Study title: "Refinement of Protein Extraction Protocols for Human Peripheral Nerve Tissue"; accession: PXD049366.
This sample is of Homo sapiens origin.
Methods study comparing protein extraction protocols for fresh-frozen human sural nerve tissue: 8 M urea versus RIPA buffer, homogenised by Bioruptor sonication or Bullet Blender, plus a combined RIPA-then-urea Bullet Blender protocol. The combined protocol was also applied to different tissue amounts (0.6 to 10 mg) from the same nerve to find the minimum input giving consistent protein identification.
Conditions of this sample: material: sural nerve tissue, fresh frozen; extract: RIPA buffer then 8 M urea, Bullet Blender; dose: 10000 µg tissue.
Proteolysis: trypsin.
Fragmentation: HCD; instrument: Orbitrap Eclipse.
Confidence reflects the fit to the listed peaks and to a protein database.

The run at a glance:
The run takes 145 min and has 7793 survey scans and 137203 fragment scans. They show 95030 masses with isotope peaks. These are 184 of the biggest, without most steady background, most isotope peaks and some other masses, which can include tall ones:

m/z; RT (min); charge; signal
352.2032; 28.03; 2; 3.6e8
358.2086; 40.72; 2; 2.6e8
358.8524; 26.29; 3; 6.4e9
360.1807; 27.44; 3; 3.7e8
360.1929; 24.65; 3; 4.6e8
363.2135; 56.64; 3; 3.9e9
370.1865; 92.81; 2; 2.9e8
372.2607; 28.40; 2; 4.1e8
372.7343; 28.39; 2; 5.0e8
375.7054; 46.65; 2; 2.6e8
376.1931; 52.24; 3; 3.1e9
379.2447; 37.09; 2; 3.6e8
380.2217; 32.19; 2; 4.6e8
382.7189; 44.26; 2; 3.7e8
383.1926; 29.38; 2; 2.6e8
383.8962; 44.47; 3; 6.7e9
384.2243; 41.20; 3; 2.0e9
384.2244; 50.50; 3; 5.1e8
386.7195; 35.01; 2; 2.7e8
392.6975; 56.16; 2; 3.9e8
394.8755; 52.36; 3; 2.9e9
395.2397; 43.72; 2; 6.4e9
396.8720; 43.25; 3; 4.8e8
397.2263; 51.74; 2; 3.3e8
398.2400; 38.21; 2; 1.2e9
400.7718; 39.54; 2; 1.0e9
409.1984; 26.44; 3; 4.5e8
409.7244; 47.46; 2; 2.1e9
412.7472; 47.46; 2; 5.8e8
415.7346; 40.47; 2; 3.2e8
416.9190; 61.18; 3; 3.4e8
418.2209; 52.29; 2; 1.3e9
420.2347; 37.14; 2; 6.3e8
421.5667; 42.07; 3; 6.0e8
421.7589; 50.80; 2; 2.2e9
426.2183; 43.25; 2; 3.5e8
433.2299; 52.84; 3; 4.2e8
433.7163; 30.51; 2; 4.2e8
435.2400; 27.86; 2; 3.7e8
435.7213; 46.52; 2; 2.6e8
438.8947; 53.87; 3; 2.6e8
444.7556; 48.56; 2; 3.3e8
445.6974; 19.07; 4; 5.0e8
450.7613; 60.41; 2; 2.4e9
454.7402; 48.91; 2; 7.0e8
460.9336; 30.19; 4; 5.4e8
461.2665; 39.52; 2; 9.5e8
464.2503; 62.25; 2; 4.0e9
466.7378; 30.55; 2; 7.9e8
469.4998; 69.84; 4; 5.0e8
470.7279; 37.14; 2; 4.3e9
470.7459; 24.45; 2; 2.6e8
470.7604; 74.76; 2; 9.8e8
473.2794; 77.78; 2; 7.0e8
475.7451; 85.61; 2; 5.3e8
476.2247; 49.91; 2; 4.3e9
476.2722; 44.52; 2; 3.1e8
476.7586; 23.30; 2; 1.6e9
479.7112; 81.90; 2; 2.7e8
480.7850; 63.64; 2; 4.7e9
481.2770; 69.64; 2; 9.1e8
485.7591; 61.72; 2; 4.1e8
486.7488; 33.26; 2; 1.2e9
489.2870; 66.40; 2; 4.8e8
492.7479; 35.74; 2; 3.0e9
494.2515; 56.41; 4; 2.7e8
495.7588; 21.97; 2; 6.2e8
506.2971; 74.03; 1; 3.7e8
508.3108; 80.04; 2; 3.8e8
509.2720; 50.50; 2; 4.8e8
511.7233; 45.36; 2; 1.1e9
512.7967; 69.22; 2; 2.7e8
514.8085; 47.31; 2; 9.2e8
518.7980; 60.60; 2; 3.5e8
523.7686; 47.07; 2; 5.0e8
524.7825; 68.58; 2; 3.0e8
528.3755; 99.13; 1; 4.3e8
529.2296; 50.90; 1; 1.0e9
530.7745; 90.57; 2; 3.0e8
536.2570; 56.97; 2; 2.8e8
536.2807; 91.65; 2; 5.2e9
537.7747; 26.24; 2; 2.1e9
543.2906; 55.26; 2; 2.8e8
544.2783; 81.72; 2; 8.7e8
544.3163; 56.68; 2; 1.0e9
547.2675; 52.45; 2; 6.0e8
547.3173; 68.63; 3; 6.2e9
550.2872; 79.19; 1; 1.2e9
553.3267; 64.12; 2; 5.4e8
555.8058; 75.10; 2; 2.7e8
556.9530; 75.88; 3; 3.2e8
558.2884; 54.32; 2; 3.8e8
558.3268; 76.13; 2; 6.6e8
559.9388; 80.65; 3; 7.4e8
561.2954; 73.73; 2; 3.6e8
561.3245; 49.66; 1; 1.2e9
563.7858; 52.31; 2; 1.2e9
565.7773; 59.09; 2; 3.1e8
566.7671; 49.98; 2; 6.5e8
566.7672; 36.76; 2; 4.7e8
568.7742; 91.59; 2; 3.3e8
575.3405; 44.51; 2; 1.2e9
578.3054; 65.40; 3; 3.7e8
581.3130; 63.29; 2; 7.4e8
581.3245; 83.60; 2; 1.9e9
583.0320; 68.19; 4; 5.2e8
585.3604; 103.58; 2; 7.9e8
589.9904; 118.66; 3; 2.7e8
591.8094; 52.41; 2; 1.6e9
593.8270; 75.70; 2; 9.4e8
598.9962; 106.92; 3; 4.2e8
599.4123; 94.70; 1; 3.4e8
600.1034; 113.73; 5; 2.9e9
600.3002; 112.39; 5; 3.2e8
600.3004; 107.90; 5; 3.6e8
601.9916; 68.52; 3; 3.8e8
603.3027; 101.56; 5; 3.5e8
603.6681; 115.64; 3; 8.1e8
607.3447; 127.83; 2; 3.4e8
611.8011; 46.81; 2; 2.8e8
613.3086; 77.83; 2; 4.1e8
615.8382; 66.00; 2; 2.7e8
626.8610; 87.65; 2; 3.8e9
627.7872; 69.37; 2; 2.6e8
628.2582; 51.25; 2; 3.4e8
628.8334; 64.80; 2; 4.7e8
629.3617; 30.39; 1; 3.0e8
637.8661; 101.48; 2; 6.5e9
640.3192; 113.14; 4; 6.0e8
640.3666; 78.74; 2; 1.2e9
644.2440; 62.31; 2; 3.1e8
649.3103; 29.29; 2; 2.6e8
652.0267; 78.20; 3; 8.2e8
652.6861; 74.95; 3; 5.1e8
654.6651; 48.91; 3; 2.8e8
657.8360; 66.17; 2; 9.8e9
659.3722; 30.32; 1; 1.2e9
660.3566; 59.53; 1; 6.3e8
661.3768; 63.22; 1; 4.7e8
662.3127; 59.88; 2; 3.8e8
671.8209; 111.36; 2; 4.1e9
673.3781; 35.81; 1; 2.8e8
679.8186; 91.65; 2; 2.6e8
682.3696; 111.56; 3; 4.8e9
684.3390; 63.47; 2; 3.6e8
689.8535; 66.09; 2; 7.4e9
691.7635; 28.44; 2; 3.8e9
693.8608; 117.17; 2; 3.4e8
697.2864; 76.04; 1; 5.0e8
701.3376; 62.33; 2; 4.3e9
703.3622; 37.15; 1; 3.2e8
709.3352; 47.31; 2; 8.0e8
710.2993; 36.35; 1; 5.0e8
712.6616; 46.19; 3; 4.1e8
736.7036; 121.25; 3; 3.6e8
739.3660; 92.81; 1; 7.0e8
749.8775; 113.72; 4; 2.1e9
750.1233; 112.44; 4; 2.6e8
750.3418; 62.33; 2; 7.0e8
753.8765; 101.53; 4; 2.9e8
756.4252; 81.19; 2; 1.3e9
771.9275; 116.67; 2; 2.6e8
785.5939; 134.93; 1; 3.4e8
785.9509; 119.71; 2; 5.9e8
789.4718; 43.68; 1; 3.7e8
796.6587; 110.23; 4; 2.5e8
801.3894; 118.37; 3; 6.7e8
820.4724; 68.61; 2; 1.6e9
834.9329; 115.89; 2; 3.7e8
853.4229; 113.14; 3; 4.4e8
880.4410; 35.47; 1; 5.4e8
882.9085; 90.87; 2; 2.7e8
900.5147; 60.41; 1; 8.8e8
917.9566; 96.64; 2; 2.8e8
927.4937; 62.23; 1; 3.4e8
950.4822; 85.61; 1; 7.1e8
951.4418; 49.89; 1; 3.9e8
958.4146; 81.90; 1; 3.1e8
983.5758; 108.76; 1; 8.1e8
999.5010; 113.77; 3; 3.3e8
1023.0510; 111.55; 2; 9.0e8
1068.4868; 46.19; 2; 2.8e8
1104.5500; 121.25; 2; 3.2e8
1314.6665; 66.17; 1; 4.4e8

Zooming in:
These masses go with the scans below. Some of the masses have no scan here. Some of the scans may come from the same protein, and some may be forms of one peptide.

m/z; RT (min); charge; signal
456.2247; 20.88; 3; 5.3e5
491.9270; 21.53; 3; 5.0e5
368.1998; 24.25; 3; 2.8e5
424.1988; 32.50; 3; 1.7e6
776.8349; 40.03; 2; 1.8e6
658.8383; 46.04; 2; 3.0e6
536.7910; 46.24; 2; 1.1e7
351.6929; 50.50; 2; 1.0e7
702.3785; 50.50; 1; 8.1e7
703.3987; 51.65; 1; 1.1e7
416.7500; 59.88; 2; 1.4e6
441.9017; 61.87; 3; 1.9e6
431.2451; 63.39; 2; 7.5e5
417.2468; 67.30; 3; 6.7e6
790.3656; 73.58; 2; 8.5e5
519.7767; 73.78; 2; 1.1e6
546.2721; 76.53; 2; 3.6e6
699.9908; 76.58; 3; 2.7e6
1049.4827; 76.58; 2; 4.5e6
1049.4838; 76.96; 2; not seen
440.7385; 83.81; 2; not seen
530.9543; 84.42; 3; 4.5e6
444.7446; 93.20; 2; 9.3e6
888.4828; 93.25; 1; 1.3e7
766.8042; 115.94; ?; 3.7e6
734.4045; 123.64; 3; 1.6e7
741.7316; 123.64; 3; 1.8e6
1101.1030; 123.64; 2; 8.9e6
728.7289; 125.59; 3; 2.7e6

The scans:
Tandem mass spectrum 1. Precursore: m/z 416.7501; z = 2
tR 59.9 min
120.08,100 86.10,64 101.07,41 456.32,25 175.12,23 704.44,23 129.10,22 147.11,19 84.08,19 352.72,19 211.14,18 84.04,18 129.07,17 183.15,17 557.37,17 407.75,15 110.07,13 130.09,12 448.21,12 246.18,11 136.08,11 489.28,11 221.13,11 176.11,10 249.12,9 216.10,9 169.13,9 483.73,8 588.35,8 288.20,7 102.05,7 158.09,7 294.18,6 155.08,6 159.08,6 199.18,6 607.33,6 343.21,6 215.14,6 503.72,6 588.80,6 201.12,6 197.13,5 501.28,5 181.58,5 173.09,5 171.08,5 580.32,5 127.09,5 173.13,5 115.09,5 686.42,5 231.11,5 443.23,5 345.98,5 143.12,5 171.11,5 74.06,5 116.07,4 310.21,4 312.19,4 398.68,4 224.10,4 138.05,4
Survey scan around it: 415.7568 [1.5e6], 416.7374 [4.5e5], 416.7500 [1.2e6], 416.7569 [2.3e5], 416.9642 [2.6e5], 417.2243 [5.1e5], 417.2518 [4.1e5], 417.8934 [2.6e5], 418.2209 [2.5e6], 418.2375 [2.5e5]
Best candidate: GAFTPLVK
Probability: 98%
From: Decorin (DCN, P07585)
Matched peaks:
imm(F)	120.08
imm(L/I)	86.10
a2	101.07
y4	456.32
y6	704.44
y1-H2O	129.10
y1	147.11
imm(K-NH3)	84.08
y6^2+	352.72
int. PL	211.14
b2	129.07
int. PL-CO	183.15
y5	557.37
p-H2O^2+	407.75
y1-NH3	130.09
y2	246.18
int. FT-CO	221.13
int. FT	249.12
int. TPL-H2O	294.18
y6-H2O	686.42
int. FT-H2O	231.11
imm(T)	74.06
int. PLV	310.21
int. TPL	312.19

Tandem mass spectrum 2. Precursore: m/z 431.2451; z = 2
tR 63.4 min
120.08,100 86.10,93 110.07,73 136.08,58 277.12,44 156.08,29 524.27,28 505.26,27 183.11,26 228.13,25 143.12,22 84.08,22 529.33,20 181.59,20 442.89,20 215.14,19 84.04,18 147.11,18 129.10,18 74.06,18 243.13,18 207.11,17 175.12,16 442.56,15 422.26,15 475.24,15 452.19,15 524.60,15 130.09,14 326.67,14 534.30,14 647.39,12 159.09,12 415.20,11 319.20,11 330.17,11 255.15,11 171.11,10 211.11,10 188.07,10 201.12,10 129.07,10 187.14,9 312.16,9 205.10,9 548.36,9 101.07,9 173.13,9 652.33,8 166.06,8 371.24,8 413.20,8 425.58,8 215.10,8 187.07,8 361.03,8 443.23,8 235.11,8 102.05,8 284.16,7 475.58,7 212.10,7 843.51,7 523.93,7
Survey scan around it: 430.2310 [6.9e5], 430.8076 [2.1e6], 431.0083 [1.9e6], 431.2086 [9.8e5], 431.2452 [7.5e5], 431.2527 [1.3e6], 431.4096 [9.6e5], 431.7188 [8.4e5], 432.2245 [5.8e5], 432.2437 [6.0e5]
Best candidate: VDLYVPR
Probability: 45%
From: Small ribosomal subunit protein eS21 (RPS21, P63220), if the peptide is right
Matched peaks:
imm(L/I)	86.10
imm(Y)	136.08
y1	175.12
y4	534.30
y5	647.39
y2-NH3	255.15
y3	371.24
b2	215.10

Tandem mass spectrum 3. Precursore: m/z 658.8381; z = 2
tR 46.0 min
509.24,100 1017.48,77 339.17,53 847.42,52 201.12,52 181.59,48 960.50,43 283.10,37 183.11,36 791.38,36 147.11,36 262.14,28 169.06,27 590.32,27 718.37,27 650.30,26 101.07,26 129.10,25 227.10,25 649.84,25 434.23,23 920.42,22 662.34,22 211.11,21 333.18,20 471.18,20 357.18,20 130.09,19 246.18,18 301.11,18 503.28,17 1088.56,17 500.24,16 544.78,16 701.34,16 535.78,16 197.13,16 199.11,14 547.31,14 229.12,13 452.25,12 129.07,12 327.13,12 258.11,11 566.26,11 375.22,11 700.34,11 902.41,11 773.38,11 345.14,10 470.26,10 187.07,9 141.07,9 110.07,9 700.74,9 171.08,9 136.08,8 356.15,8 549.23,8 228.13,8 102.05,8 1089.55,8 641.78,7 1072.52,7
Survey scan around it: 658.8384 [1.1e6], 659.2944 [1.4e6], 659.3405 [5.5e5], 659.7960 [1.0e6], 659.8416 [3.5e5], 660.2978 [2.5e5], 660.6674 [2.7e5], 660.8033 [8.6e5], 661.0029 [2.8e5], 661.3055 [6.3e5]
Best candidate: VQELEASVQEGK
Probability: 98%
From: Caspase recruitment domain-containing protein 9 (CARD9, Q9H257)
Matched peaks:
b3-H2O	339.17
y8	847.42
y9	960.50
y1	147.11
y7	718.37
imm(Q)	101.07
y1-H2O	129.10
p-H2O^2+	649.84
b2-NH3	211.11
y3	333.18
b3	357.18
y1-NH3	130.09
int. QELE	500.24
y7-NH3	701.34
b4-H2O	452.25
b4	470.26
b2	228.13
imm(E)	102.05
y10	1089.55
y10-NH3	1072.52
Likely co-fragmented peptide: EGNPEEDLTADK/2 at m/z 659.29, with b2 187.07, y2 262.14, b3 301.11, y4 434.23, y5 547.31, y6 662.34, y7 791.38, y8 920.42, y9 1017.48

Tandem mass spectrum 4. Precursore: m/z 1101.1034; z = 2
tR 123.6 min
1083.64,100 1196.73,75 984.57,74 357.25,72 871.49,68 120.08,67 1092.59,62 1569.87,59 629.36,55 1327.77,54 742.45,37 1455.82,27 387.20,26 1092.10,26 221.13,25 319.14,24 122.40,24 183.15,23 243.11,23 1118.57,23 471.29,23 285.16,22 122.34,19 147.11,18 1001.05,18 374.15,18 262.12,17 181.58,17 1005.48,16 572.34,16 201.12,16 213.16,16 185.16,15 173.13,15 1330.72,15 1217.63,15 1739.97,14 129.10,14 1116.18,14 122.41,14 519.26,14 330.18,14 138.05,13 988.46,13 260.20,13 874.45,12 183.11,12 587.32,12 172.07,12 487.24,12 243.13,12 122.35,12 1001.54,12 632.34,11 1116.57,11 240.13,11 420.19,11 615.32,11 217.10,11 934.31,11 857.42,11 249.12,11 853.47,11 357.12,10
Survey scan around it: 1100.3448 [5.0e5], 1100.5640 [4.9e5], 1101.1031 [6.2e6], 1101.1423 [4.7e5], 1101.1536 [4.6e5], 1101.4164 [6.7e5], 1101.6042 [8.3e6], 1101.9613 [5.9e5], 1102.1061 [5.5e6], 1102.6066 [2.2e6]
Best candidate: VTFNGLNQMIVIELGTNPLK
Probability: 99%
From: Decorin (DCN, P07585)
Matched peaks:
y10	1083.64
y11	1196.73
y9	984.57
y3	357.25
y8	871.49
imm(F)	120.08
p-NH3^2+	1092.59
y14	1569.87
y6	629.36
y12	1327.77
y7	742.45
y13	1455.82
p-H2O^2+	1092.10
int. TF-CO	221.13
int. FNG	319.14
int. NQ	243.11
b10	1118.57
y4	471.29
int. NGL	285.16
y1	147.11
y18^2+	1001.05
int. NQM	374.15
int. FN	262.12
b9	1005.48
y5	572.34
b2	201.12
int. IV	213.16
int. IV-CO	185.16
a2	173.13
b12	1330.72
b11	1217.63
y16	1739.97
y1-H2O	129.10
b5	519.26
b3-H2O	330.18
b9-NH3	988.46
y2	260.20
b8	874.45
b2-H2O	183.11
int. NG	172.07
int. LNQM	487.24
int. IE	243.13
b6	632.34
int. TFNG	420.19
b6-NH3	615.32
b8-NH3	857.42
int. TF	249.12

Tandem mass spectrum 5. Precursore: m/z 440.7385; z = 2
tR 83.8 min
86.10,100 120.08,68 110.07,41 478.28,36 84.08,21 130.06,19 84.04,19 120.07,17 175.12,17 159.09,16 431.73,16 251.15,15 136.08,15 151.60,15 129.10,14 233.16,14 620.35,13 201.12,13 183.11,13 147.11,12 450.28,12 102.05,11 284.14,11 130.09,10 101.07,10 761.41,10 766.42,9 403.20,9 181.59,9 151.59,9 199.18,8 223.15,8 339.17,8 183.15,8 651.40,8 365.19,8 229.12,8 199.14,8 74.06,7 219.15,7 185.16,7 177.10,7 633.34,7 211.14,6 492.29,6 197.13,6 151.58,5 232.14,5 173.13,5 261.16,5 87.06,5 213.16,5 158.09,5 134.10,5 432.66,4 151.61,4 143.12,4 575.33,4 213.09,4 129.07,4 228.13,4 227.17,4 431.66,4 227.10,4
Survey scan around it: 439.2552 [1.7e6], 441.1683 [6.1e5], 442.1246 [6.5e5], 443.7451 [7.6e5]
Best candidate: HLGGIPWT
Probability: 95%
From: Cytochrome b-c1 complex subunit 1, mitochondrial (UQCRC1, P31930)
Matched peaks:
imm(L/I)	86.10
imm(H)	110.07
b5	478.28
y1	120.07
imm(W)	159.09
p-H2O^2+	431.73
b2	251.15
a5	450.28
y1-H2O	102.05
b7	761.41
y3	403.20
a2	223.15
b4	365.19
imm(T)	74.06
b6	575.33
int. LGG	228.13

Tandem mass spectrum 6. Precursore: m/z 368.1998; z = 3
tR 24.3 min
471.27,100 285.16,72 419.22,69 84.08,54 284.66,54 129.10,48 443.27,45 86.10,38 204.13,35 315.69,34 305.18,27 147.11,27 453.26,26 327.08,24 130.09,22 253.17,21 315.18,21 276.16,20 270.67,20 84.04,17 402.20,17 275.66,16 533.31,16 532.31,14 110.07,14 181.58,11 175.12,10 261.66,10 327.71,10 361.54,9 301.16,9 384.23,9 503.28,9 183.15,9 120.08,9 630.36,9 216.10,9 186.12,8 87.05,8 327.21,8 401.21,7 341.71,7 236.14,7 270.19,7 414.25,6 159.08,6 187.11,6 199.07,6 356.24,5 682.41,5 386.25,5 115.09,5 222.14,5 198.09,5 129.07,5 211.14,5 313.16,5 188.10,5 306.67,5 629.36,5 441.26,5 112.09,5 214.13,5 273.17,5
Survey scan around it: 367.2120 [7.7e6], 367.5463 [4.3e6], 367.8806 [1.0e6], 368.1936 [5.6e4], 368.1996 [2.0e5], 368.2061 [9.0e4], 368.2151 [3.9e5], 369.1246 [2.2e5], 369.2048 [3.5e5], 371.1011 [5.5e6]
Best candidate: RGSIGEN(deam)QIK
Probability: 80%
Also possible: RGSIGENQ(deam)IK (20%)
Too few site-determining ions to place the modification firmly.
From: a variant or close relative of Caldesmon (CALD1, Q05682)
Matched peaks (first sequence):
b5	471.27
imm(K-NH3)	84.08
y1-H2O	129.10
a5	443.27
imm(L/I)	86.10
y1	147.11
b5-H2O	453.26
y1-NH3	130.09
imm(E-H2O)	84.04
b3	301.16
y4	503.28
b5^2+	236.14
b4	414.25
a4	386.25
imm(R-NH3)	112.09
b2	214.13
a3	273.17

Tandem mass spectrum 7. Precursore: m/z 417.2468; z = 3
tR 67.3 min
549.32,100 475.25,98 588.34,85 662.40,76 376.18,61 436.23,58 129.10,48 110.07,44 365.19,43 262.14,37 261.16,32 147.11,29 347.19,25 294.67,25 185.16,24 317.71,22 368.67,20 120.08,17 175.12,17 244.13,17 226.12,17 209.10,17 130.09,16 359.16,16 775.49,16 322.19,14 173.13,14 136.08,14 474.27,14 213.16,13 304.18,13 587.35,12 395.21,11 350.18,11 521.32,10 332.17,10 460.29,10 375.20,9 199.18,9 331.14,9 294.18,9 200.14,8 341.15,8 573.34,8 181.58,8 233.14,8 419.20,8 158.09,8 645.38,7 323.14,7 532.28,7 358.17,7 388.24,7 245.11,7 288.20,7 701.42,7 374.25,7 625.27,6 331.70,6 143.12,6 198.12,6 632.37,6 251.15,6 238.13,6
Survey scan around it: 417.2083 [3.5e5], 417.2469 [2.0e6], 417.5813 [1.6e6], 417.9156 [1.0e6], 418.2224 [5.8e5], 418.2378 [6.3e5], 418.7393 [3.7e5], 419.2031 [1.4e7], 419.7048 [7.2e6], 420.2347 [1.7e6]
Best candidate: NLHALILVNN(deam)K
Probability: 65%
Also possible: NLHALILVN(deam)NK (30%)
Too few site-determining ions to place the modification firmly.
From: Decorin (DCN, P07585)
Matched peaks (first sequence):
b5	549.32
y4	475.25
y5	588.34
b6	662.40
y3	376.18
b4	436.23
y1-H2O	129.10
imm(H)	110.07
b3	365.19
y2	262.14
y1	147.11
b3-H2O	347.19
y5^2+	294.67
int. LV-CO	185.16
y2-H2O	244.13
int. HA	209.10
y1-NH3	130.09
y3-NH3	359.16
b7	775.49
int. LHA	322.19
int. LV	213.16
a5	521.32
a2	200.14
b4-NH3	419.20
b6-NH3	645.38
y3-H2O	358.17
b7^2+	388.24
y2-NH3	245.11
y6	701.42
b6^2+	331.70
int. LH	251.15
y4^2+	238.13

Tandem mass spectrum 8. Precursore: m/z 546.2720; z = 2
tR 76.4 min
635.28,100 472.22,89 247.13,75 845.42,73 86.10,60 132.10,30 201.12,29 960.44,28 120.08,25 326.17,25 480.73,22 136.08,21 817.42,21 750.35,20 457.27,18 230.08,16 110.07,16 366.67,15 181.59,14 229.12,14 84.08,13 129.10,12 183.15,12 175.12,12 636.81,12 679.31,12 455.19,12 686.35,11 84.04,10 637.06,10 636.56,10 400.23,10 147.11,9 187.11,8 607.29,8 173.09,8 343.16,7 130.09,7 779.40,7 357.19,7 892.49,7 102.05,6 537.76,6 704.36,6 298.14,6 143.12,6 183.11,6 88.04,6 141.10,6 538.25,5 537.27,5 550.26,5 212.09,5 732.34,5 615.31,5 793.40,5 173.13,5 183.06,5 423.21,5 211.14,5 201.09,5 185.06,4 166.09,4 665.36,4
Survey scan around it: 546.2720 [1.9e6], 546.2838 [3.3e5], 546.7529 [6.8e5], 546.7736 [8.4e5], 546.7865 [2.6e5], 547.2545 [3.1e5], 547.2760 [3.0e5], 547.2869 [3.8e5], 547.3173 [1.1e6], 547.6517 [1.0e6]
Best candidate: RAEDYPIDL
Probability: 99%
From: Integrin beta-1 (ITGB1, P05556)
Matched peaks:
b5	635.28
b4	472.22
y2	247.13
b7	845.42
imm(L/I)	86.10
y1	132.10
b8	960.44
int. PID	326.17
b8^2+	480.73
imm(Y)	136.08
a7	817.42
y4	457.27
b6^2+	366.67
y2-H2O	229.12
int. PI-CO	183.15
b4-NH3	455.19
imm(E-H2O)	84.04
a5	607.29
int. AE-CO	173.09
b3	357.19
imm(E)	102.05
p-NH3^2+	537.76
imm(D)	88.04
p-H2O^2+	537.27
b7^2+	423.21
int. PI	211.14
int. AE	201.09

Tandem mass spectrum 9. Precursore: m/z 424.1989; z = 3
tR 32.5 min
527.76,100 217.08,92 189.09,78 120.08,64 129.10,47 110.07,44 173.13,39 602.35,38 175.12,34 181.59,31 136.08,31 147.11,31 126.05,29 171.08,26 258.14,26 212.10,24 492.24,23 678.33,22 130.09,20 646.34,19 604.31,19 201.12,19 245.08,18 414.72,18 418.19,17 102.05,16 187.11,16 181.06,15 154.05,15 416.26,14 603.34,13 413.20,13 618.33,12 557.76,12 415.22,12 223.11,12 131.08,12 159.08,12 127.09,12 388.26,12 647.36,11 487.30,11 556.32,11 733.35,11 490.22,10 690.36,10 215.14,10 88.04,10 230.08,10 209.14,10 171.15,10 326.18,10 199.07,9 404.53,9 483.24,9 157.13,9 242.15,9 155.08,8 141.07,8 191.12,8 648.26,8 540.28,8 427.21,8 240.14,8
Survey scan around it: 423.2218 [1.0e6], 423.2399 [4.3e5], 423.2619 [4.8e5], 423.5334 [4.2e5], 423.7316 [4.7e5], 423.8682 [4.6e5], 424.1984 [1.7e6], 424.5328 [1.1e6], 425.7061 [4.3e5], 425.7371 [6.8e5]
Best candidate: SEASAFGASHHVA
Probability: 70%
From: Ras-related protein R-Ras (RRAS, P10301), if the peptide is right
Matched peaks:
y11^2+	527.76
b2	217.08
a2	189.09
imm(F)	120.08
imm(H)	110.07
y10^2+	492.24
y7	678.33
p-H2O^3+	418.19
imm(E)	102.05
y8^2+	413.20
y3	326.18
b2-H2O	199.07
y10-H2O^2+	483.24

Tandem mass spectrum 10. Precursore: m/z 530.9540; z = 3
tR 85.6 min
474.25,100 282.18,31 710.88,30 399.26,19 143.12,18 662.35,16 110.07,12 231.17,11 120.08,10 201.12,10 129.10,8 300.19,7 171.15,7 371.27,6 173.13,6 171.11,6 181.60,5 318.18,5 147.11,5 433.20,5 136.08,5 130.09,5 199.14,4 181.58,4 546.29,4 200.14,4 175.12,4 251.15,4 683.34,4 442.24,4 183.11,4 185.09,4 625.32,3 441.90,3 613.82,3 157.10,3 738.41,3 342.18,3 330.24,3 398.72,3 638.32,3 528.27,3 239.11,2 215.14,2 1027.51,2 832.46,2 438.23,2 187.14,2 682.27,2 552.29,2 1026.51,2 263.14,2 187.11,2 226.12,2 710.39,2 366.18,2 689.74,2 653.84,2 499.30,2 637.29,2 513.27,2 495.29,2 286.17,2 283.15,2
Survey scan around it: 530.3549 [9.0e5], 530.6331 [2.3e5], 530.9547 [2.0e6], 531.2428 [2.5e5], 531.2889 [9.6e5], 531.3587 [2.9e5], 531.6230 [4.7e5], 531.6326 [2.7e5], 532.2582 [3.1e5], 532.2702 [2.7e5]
Best candidate: GLPPSLTELHLDGNK
Probability: 99%
From: Decorin (DCN, P07585)
Matched peaks:
y13^3+	474.25
y13^2+	710.88
a2	143.12
y12^2+	662.35
imm(H)	110.07
y1-H2O	129.10
b2	171.11
y3	318.18
y1	147.11
y4	433.20
y1-NH3	130.09
y5	546.29
y6	683.34
y12^3+ 13C	442.24
int. PPSLTE	625.32
y12^3+	441.90
y11^2+	613.82
y6^2+	342.18
y7^2+	398.72
int. PSLTE	528.27
y9 13C	1027.51
y9	1026.51
int. HLD	366.18
y12-NH3^2+	653.84

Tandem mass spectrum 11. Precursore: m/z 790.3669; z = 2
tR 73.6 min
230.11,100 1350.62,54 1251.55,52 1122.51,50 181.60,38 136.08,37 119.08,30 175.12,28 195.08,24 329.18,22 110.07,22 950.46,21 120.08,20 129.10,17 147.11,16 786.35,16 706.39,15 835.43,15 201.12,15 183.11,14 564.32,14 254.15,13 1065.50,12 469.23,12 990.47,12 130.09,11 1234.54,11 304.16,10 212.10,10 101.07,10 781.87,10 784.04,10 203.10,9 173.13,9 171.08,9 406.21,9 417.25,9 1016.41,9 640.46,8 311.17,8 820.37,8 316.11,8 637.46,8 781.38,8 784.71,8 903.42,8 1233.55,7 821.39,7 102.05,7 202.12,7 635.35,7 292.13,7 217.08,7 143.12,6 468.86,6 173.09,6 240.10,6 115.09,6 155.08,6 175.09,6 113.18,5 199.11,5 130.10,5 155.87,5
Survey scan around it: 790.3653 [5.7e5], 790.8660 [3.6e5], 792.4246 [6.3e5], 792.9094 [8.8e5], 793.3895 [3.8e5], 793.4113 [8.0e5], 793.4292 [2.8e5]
Best candidate: TQVEGDDEAAFLER
Probability: 99%
From: Caldesmon (CALD1, Q05682)
Matched peaks:
b2	230.11
y12	1350.62
y11	1251.55
y10	1122.51
y1	175.12
b3	329.18
y8	950.46
imm(F)	120.08
y6	706.39
y7	835.43
y4	564.32
y9	1065.50
y11-NH3	1234.54
y2	304.16
b2-H2O	212.10
imm(Q)	101.07
y3	417.25
b10	1016.41
b3-H2O	311.17
int. DEA	316.11
y11-H2O	1233.55
imm(E)	102.05
a2	202.12
y5	635.35

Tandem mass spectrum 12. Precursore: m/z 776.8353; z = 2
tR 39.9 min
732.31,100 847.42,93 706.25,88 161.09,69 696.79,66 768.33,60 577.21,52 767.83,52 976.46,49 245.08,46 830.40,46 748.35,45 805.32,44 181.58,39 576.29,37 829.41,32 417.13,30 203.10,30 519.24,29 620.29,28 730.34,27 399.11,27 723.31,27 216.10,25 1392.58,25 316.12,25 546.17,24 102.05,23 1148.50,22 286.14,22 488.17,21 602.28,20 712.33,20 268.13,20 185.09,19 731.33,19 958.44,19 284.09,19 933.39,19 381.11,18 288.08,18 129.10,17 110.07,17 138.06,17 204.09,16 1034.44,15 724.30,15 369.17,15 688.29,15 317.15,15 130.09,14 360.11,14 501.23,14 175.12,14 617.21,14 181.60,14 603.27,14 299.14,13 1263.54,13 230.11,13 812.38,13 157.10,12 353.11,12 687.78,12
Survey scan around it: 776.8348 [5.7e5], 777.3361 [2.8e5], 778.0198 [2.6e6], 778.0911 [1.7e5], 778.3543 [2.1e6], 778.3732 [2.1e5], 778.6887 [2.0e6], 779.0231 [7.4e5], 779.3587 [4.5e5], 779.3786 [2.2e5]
Best candidate: TTTTNTQVEGDDEAA
Probability: 99%
From: Caldesmon (CALD1, Q05682)
Matched peaks:
b8	847.42
y7	706.25
y2	161.09
p-NH3^2+	768.33
y6	577.21
p-H2O^2+	767.83
b9	976.46
int. DE	245.08
b8-NH3	830.40
b7	748.35
y8	805.32
b8-H2O	829.41
int. EGDD	417.13
b2	203.10
b5	519.24
b6	620.29
b7-H2O	730.34
int. TN	216.10
b13	1392.58
int. DEA	316.12
imm(E)	102.05
b11	1148.50
b3-H2O	286.14
b6-H2O	602.28
b2-H2O	185.09
b7-NH3	731.33
b9-H2O	958.44
y9	933.39
int. GDD	288.08
y10	1034.44
int. TTN	317.15
int. DDE	360.11
b5-H2O	501.23
b6-NH3	603.27
int. TTN-H2O	299.14
b12	1263.54
int. TQ	230.11

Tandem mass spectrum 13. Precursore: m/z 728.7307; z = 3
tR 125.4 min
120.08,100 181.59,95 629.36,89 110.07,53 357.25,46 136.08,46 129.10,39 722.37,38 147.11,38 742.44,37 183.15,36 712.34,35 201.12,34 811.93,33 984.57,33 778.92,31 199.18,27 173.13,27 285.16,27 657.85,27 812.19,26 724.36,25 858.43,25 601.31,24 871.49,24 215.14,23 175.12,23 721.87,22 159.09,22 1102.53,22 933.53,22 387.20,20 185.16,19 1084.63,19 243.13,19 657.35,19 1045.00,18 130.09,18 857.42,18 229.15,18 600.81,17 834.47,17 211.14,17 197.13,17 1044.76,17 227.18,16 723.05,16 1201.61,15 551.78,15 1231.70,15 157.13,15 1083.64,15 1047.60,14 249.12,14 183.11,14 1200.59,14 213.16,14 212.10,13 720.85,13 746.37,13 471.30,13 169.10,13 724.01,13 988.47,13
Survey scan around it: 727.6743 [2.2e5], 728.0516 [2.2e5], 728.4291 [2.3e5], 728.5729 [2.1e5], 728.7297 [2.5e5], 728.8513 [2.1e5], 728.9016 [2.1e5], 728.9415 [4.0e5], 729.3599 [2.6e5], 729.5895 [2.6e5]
Best candidate: VTFN(-nh3)GLNQMIVIELGTNPLK
Probability: 25%
Also possible: VTFNGLN(-nh3)QMIVIELGTNPLK (25%); VTFNGLNQ(-nh3)MIVIELGTNPLK (20%)
Too few site-determining ions to place the modification firmly.
From: Decorin (DCN, P07585), if the peptide is right
Matched peaks (first sequence):
imm(F)	120.08
y6	629.36
y3	357.25
y1-H2O	129.10
y1	147.11
y7	742.44
b7-NH3	712.34
b2	201.12
y9	984.57
a2	173.13
int. GLN	285.16
y8	871.49
y1-NH3	130.09
b8	857.42
p-NH3^3+	723.05
y10	1083.64
b2-H2O	183.11
b11	1200.59
y4	471.30
b9	988.47

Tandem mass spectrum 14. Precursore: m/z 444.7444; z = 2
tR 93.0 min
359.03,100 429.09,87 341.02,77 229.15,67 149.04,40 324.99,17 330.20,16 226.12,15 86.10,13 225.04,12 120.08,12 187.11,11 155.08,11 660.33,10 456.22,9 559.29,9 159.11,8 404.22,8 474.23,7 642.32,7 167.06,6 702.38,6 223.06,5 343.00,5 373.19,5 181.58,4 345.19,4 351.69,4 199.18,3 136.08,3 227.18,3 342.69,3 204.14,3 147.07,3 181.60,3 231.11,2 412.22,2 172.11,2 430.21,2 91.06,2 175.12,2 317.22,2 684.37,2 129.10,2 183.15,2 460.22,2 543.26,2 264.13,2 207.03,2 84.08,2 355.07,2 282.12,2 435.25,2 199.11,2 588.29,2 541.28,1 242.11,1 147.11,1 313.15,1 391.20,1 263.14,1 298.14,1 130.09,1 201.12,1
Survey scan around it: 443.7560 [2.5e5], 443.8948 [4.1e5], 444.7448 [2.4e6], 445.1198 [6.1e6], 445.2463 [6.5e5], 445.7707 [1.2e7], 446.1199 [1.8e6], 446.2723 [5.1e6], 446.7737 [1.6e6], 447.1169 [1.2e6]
Best candidate: VSPGAFTPL
Probability: 95%
From: Decorin (DCN, P07585)
Matched peaks:
y2	229.15
y3	330.20
int. PGA	226.12
imm(L/I)	86.10
imm(F)	120.08
b2	187.11
b7	660.33
b6	559.29
a2	159.11
int. PGAFT	474.23
b7-H2O	642.32
y7	702.38
int. PGAF	373.19
b5	412.22
y7-H2O	684.37
b6-H2O	541.28
int. SPG	242.11
int. SPGA	313.15

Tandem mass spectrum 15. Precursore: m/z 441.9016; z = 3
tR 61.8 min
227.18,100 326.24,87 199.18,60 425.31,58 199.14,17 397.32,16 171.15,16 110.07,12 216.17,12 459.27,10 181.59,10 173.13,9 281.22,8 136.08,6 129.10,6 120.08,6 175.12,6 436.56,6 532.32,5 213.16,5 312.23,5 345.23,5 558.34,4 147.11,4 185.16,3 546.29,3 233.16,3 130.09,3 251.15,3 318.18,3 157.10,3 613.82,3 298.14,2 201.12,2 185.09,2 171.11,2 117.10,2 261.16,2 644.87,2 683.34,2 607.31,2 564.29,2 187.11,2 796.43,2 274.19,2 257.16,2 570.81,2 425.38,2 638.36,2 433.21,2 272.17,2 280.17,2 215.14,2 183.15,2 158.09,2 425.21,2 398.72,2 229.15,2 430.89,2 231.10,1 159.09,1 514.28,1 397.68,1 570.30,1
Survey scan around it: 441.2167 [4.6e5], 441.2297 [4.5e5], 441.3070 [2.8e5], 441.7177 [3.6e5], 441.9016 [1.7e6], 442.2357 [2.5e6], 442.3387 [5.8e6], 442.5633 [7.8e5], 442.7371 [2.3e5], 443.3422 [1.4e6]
Against scan 10, this peptide measures about 267.16 Da lighter. Shared peaks include scan 10's y1, y3, y4, y5, y6, y7^2+ and y11^2+.
Best candidate: PSLTELHLDGNK
Probability: 90%
From: Decorin (DCN, P07585)
Matched peaks:
imm(H)	110.07
y1-H2O	129.10
y1	147.11
y5	546.29
y1-NH3	130.09
y3	318.18
a2	157.10
y11^2+	613.82
b2	185.09
y2	261.16
y6	683.34
y7	796.43
y10^2+ 13C	570.81
y4	433.21
b3-H2O	280.17
y7^2+	398.72
y10^2+	570.30

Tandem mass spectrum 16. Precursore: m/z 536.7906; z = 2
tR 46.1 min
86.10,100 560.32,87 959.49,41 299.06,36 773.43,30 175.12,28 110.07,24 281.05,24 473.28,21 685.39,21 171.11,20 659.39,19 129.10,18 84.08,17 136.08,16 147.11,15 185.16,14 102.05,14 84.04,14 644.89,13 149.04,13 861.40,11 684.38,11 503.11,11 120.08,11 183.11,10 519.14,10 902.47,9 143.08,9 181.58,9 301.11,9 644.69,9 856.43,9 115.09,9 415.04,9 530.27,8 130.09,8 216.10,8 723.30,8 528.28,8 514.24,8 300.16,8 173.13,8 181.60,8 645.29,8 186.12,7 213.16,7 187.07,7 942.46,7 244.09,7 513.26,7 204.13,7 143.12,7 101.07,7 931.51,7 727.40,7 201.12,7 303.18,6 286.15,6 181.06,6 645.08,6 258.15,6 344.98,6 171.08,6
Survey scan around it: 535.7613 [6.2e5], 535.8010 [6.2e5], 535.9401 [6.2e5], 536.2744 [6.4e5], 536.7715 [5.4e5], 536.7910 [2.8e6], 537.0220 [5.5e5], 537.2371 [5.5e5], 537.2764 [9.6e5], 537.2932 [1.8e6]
Best candidate: IGENVSGLQR
Probability: 99%
From: Coactosin-like protein (COTL1, Q14019)
Matched peaks:
imm(L/I)	86.10
y5	560.32
y9	959.49
y7	773.43
y1	175.12
y4	473.28
b2	171.11
y6	659.39
imm(E)	102.05
imm(E-H2O)	84.04
y8	902.47
int. GEN	301.11
int. EN-CO	216.10
p-NH3^2+	528.28
b3	300.16
int. GE	187.07
y9-NH3	942.46
int. EN	244.09
b5	513.26
a2	143.12
imm(Q)	101.07
y2	303.18
y2-NH3	286.15
int. SGL	258.15

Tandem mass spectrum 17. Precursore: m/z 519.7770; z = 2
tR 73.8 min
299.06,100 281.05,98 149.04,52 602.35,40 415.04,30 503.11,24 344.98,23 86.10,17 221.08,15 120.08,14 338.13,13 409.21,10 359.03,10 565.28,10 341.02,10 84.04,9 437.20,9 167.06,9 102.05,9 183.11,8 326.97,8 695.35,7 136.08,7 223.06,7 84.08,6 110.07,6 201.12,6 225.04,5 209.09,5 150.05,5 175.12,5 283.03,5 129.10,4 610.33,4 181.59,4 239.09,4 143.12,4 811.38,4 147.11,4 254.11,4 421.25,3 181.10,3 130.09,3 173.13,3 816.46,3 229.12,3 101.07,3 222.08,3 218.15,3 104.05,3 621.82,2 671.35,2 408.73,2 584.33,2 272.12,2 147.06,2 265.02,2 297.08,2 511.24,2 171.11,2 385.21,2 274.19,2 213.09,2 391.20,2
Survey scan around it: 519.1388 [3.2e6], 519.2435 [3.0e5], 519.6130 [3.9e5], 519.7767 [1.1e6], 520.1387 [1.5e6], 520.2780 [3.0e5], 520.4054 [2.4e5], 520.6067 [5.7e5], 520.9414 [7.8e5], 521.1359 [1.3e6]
Best candidate: (pyro)-QPEVPSSLAK
Probability: 99%
From: Protein Niban 1 (NIBAN1, Q9BZQ8)
Matched peaks:
y6	602.35
imm(L/I)	86.10
b3	338.13
a4	409.21
a1	84.04
b4	437.20
imm(E)	102.05
imm(K-NH3)	84.08
y2-NH3	201.12
b2	209.09
y1-H2O	129.10
y1	147.11
a2	181.10
y1-NH3	130.09
imm(Q)	101.07
y2	218.15

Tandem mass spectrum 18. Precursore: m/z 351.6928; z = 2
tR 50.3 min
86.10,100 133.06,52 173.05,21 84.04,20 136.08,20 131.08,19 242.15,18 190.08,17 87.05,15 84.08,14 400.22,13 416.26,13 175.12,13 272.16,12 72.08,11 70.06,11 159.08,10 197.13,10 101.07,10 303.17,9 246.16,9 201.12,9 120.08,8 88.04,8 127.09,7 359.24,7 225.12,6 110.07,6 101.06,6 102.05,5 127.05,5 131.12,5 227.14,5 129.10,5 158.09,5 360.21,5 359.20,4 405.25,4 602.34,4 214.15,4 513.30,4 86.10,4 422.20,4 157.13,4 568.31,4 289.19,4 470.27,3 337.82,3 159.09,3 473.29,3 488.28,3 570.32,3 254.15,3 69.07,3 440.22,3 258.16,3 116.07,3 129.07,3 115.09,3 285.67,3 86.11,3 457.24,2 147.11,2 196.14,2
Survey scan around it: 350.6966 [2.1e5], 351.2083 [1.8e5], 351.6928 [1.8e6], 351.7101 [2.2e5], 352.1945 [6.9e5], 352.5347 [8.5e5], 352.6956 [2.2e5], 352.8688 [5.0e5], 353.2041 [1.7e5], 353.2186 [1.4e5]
Best candidate: SAIQLGN
Probability: 90%
From: Decorin (DCN, P07585)
Matched peaks:
imm(L/I)	86.10
y1	133.06
y2-NH3	173.05
imm(Q-NH3)	84.04
a2	131.08
int. IQ	242.15
y2	190.08
imm(N)	87.05
b4	400.22
b3	272.16
b2	159.08
imm(Q)	101.07
y3	303.17
int. IQ-CO	214.15
b5	513.30
b6	570.32
b3-H2O	254.15

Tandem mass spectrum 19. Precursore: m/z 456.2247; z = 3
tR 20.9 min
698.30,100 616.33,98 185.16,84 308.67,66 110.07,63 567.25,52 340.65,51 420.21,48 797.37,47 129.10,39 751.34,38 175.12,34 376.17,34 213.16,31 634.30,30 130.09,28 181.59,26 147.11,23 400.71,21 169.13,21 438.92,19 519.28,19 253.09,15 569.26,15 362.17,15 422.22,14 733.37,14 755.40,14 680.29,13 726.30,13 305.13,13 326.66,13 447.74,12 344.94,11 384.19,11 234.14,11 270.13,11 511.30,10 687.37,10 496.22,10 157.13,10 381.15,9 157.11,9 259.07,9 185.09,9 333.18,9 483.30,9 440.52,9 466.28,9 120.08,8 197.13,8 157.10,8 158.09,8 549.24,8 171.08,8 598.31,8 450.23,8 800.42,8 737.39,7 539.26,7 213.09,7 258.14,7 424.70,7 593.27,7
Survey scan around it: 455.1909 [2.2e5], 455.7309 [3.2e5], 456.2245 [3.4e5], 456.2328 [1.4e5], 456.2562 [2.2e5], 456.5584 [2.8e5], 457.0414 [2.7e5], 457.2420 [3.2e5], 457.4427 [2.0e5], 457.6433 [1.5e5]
Best candidate: KSEGLTQSM(ox)VDR
Probability: 65%
From: KAT8 regulatory NSL complex subunit 3 (KANSL3, Q9P2N6), if the peptide is right
Matched peaks:
b6	616.33
b6^2+	308.67
y6	751.34
y1	175.12
y6^2+	376.17
b4-H2O	384.19
y1-H2O	157.11
y1-NH3	158.09
b6-H2O	598.31
p-H2O^3+	450.23
b10^2+	539.26
b5^2+	258.14
Likely co-fragmented peptide: IVEM(ox)STSK/2 at m/z 455.73, with y1 147.11, b2 213.16, y2 234.14, y4 422.22, y5 569.26, y6 698.30, y7 797.37

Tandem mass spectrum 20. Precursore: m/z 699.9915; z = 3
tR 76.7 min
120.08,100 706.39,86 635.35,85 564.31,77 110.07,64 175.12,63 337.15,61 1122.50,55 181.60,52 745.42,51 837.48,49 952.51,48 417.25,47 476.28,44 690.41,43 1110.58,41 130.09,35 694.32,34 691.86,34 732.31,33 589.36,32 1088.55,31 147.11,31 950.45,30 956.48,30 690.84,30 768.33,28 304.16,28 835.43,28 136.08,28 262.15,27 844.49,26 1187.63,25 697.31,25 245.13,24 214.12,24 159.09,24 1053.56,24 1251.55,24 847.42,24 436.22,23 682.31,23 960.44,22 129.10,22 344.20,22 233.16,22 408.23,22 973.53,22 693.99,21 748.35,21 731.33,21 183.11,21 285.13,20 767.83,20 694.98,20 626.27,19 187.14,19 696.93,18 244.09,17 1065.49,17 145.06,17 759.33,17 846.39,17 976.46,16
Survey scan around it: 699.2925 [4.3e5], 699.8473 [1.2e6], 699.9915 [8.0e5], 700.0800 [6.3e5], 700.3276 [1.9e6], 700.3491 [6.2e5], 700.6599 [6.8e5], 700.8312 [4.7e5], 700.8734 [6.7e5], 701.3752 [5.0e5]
Compared with scan 11, the neutral mass is about 518.23 Da heavier. Shared peaks include scan 11's y4, y5, y6, y7, y8, y9, y10 and y11. Moved by the same mass: scan 11's b2 to 748.35 (b7 here), b3 to 847.42 (b8 here).
Best candidate: TTTTNTQVEGDDEAAFLER
Probability: 99%
From: Caldesmon (CALD1, Q05682)
Matched peaks:
imm(F)	120.08
y6	706.39
y5	635.35
y4	564.31
y1	175.12
y10	1122.50
y3	417.25
p-NH3^3+	694.32
y8	950.45
y2	304.16
y7	835.43
y11	1251.55
b8	847.42
p-H2O^3+	693.99
b7	748.35
b7-NH3	731.33
y11^2+	626.27
y9	1065.49
b9	976.46

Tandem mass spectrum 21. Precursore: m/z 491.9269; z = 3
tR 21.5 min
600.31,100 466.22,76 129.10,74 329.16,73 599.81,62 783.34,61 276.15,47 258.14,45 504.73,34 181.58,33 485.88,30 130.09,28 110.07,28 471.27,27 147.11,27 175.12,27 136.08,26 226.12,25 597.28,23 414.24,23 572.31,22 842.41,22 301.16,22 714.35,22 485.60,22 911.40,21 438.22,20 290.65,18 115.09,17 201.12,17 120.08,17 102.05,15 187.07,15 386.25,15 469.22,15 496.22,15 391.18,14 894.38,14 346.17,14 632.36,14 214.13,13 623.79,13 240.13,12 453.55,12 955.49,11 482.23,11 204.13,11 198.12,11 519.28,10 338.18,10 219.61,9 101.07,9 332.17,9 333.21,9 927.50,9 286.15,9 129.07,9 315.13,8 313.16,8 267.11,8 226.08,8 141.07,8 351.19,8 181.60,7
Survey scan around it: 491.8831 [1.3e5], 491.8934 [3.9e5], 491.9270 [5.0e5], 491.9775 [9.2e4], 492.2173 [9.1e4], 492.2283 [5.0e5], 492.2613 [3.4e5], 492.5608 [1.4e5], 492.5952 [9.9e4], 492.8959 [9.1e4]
Best candidate: RGSIGENQIKDEK
Probability: 99%
From: a variant or close relative of Caldesmon (CALD1, Q05682)
Matched peaks:
b6	600.31
y1-H2O	129.10
b11^2+	599.81
y2	276.15
y2-H2O	258.14
y1-NH3	130.09
b5	471.27
y1	147.11
b4	414.24
a6	572.31
b8	842.41
b3	301.16
b7	714.35
imm(E)	102.05
a4	386.25
y3	391.18
y5	632.36
b2	214.13
b9	955.49
y4	519.28
imm(Q)	101.07
a9	927.50

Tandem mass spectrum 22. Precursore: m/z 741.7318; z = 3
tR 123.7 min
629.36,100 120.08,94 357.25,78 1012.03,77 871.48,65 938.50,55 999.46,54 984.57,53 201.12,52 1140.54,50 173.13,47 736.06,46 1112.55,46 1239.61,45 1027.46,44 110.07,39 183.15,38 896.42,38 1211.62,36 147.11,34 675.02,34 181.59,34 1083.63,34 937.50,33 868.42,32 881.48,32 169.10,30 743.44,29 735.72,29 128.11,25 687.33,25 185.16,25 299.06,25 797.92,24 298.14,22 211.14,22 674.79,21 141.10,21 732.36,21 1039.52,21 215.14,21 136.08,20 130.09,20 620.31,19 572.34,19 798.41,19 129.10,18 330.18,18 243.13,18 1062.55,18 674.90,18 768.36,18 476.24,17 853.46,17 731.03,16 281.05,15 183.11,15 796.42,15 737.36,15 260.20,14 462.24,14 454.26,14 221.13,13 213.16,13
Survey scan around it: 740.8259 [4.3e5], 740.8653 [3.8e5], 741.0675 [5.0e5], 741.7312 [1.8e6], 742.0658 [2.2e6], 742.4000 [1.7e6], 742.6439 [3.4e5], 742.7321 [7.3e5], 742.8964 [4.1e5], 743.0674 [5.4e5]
Best candidate: no confident match

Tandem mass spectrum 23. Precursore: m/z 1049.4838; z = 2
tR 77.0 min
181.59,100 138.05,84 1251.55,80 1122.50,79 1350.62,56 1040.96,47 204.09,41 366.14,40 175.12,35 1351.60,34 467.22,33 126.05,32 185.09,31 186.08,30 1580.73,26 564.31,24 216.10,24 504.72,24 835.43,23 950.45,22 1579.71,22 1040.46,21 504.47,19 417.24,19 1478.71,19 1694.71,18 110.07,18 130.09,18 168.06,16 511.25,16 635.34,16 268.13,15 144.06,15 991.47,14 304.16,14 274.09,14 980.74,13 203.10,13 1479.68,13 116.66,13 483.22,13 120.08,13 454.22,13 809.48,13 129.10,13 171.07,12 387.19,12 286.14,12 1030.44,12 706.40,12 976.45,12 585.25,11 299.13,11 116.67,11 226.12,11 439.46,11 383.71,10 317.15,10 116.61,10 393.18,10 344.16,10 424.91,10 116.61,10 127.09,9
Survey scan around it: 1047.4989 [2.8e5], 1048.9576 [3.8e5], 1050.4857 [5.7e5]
The same neutral mass as scan 20, at another charge and at about the same time. Shared peaks include scan 20's y3, y4, y5, y6, y7, y8, y10 and y11.
Best candidate: TTTTNTQVEGDDEAAFLER
Probability: 99%
From: Caldesmon (CALD1, Q05682)
Matched peaks:
y11	1251.55
y10	1122.50
y12	1350.62
p-NH3^2+	1040.96
y1	175.12
b2-H2O	185.09
y4	564.31
y7	835.43
y8	950.45
y14	1579.71
p-H2O^2+	1040.46
y3	417.24
y5	635.34
y2	304.16
b2	203.10
imm(F)	120.08
b4-H2O	387.19
b3-H2O	286.14
y6	706.40
b9	976.45
int. TTN-H2O	299.13
int. TTN	317.15

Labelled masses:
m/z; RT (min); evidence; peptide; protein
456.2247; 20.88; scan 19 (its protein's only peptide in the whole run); KSEGLTQSM(ox)VDR (uncertain); KANSL3, if the peptide is right (rests on one peptide)
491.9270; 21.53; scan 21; RGSIGENQIKDEK; a variant or close relative of CALD1
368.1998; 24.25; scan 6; RGSIGEN(deam)QIK (site uncertain); a variant or close relative of CALD1
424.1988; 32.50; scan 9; SEASAFGASHHVA (uncertain); RRAS, if the peptide is right
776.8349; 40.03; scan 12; TTTTNTQVEGDDEAA; CALD1
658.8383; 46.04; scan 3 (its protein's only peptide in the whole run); VQELEASVQEGK; CARD9 (rests on one peptide)
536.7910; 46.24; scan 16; IGENVSGLQR; COTL1
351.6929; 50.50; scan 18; SAIQLGN; DCN
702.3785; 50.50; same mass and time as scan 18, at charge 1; SAIQLGN; DCN
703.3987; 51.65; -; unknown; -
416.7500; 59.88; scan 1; GAFTPLVK; DCN
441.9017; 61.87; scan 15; PSLTELHLDGNK; DCN
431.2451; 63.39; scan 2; VDLYVPR (only a guess); RPS21, if the peptide is right
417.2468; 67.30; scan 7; NLHALILVNN(deam)K (site uncertain); DCN
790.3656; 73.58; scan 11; TQVEGDDEAAFLER; CALD1
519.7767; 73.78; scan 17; (pyro)-QPEVPSSLAK; NIBAN1
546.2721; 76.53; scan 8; RAEDYPIDL; ITGB1
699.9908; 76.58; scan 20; TTTTNTQVEGDDEAAFLER; CALD1
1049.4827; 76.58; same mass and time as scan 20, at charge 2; TTTTNTQVEGDDEAAFLER; CALD1
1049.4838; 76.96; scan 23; TTTTNTQVEGDDEAAFLER; CALD1
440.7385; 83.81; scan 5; HLGGIPWT; UQCRC1
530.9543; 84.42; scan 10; GLPPSLTELHLDGNK; DCN
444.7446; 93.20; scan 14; VSPGAFTPL; DCN
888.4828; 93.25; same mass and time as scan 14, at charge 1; VSPGAFTPL; DCN
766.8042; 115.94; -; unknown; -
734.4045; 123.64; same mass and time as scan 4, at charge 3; VTFNGLNQMIVIELGTNPLK; DCN
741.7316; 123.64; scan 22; unknown; -
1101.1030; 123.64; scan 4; VTFNGLNQMIVIELGTNPLK; DCN
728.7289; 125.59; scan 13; VTFN(-nh3)GLNQMIVIELGTNPLK (only a guess); DCN, if the peptide is right

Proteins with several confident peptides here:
- Scans 1, 4, 7, 10, 14, 15 and 18: 7 peptides of Decorin (DCN, P07585). These scans cover residues 106-116, 120-130, 168-187, 218-232 and 351-357 of its 359 residues. Scan 13 may belong here too.
- Scans 6, 11, 12, 20, 21 and 23: 5 peptides of Caldesmon (CALD1, Q05682) or of its close relatives.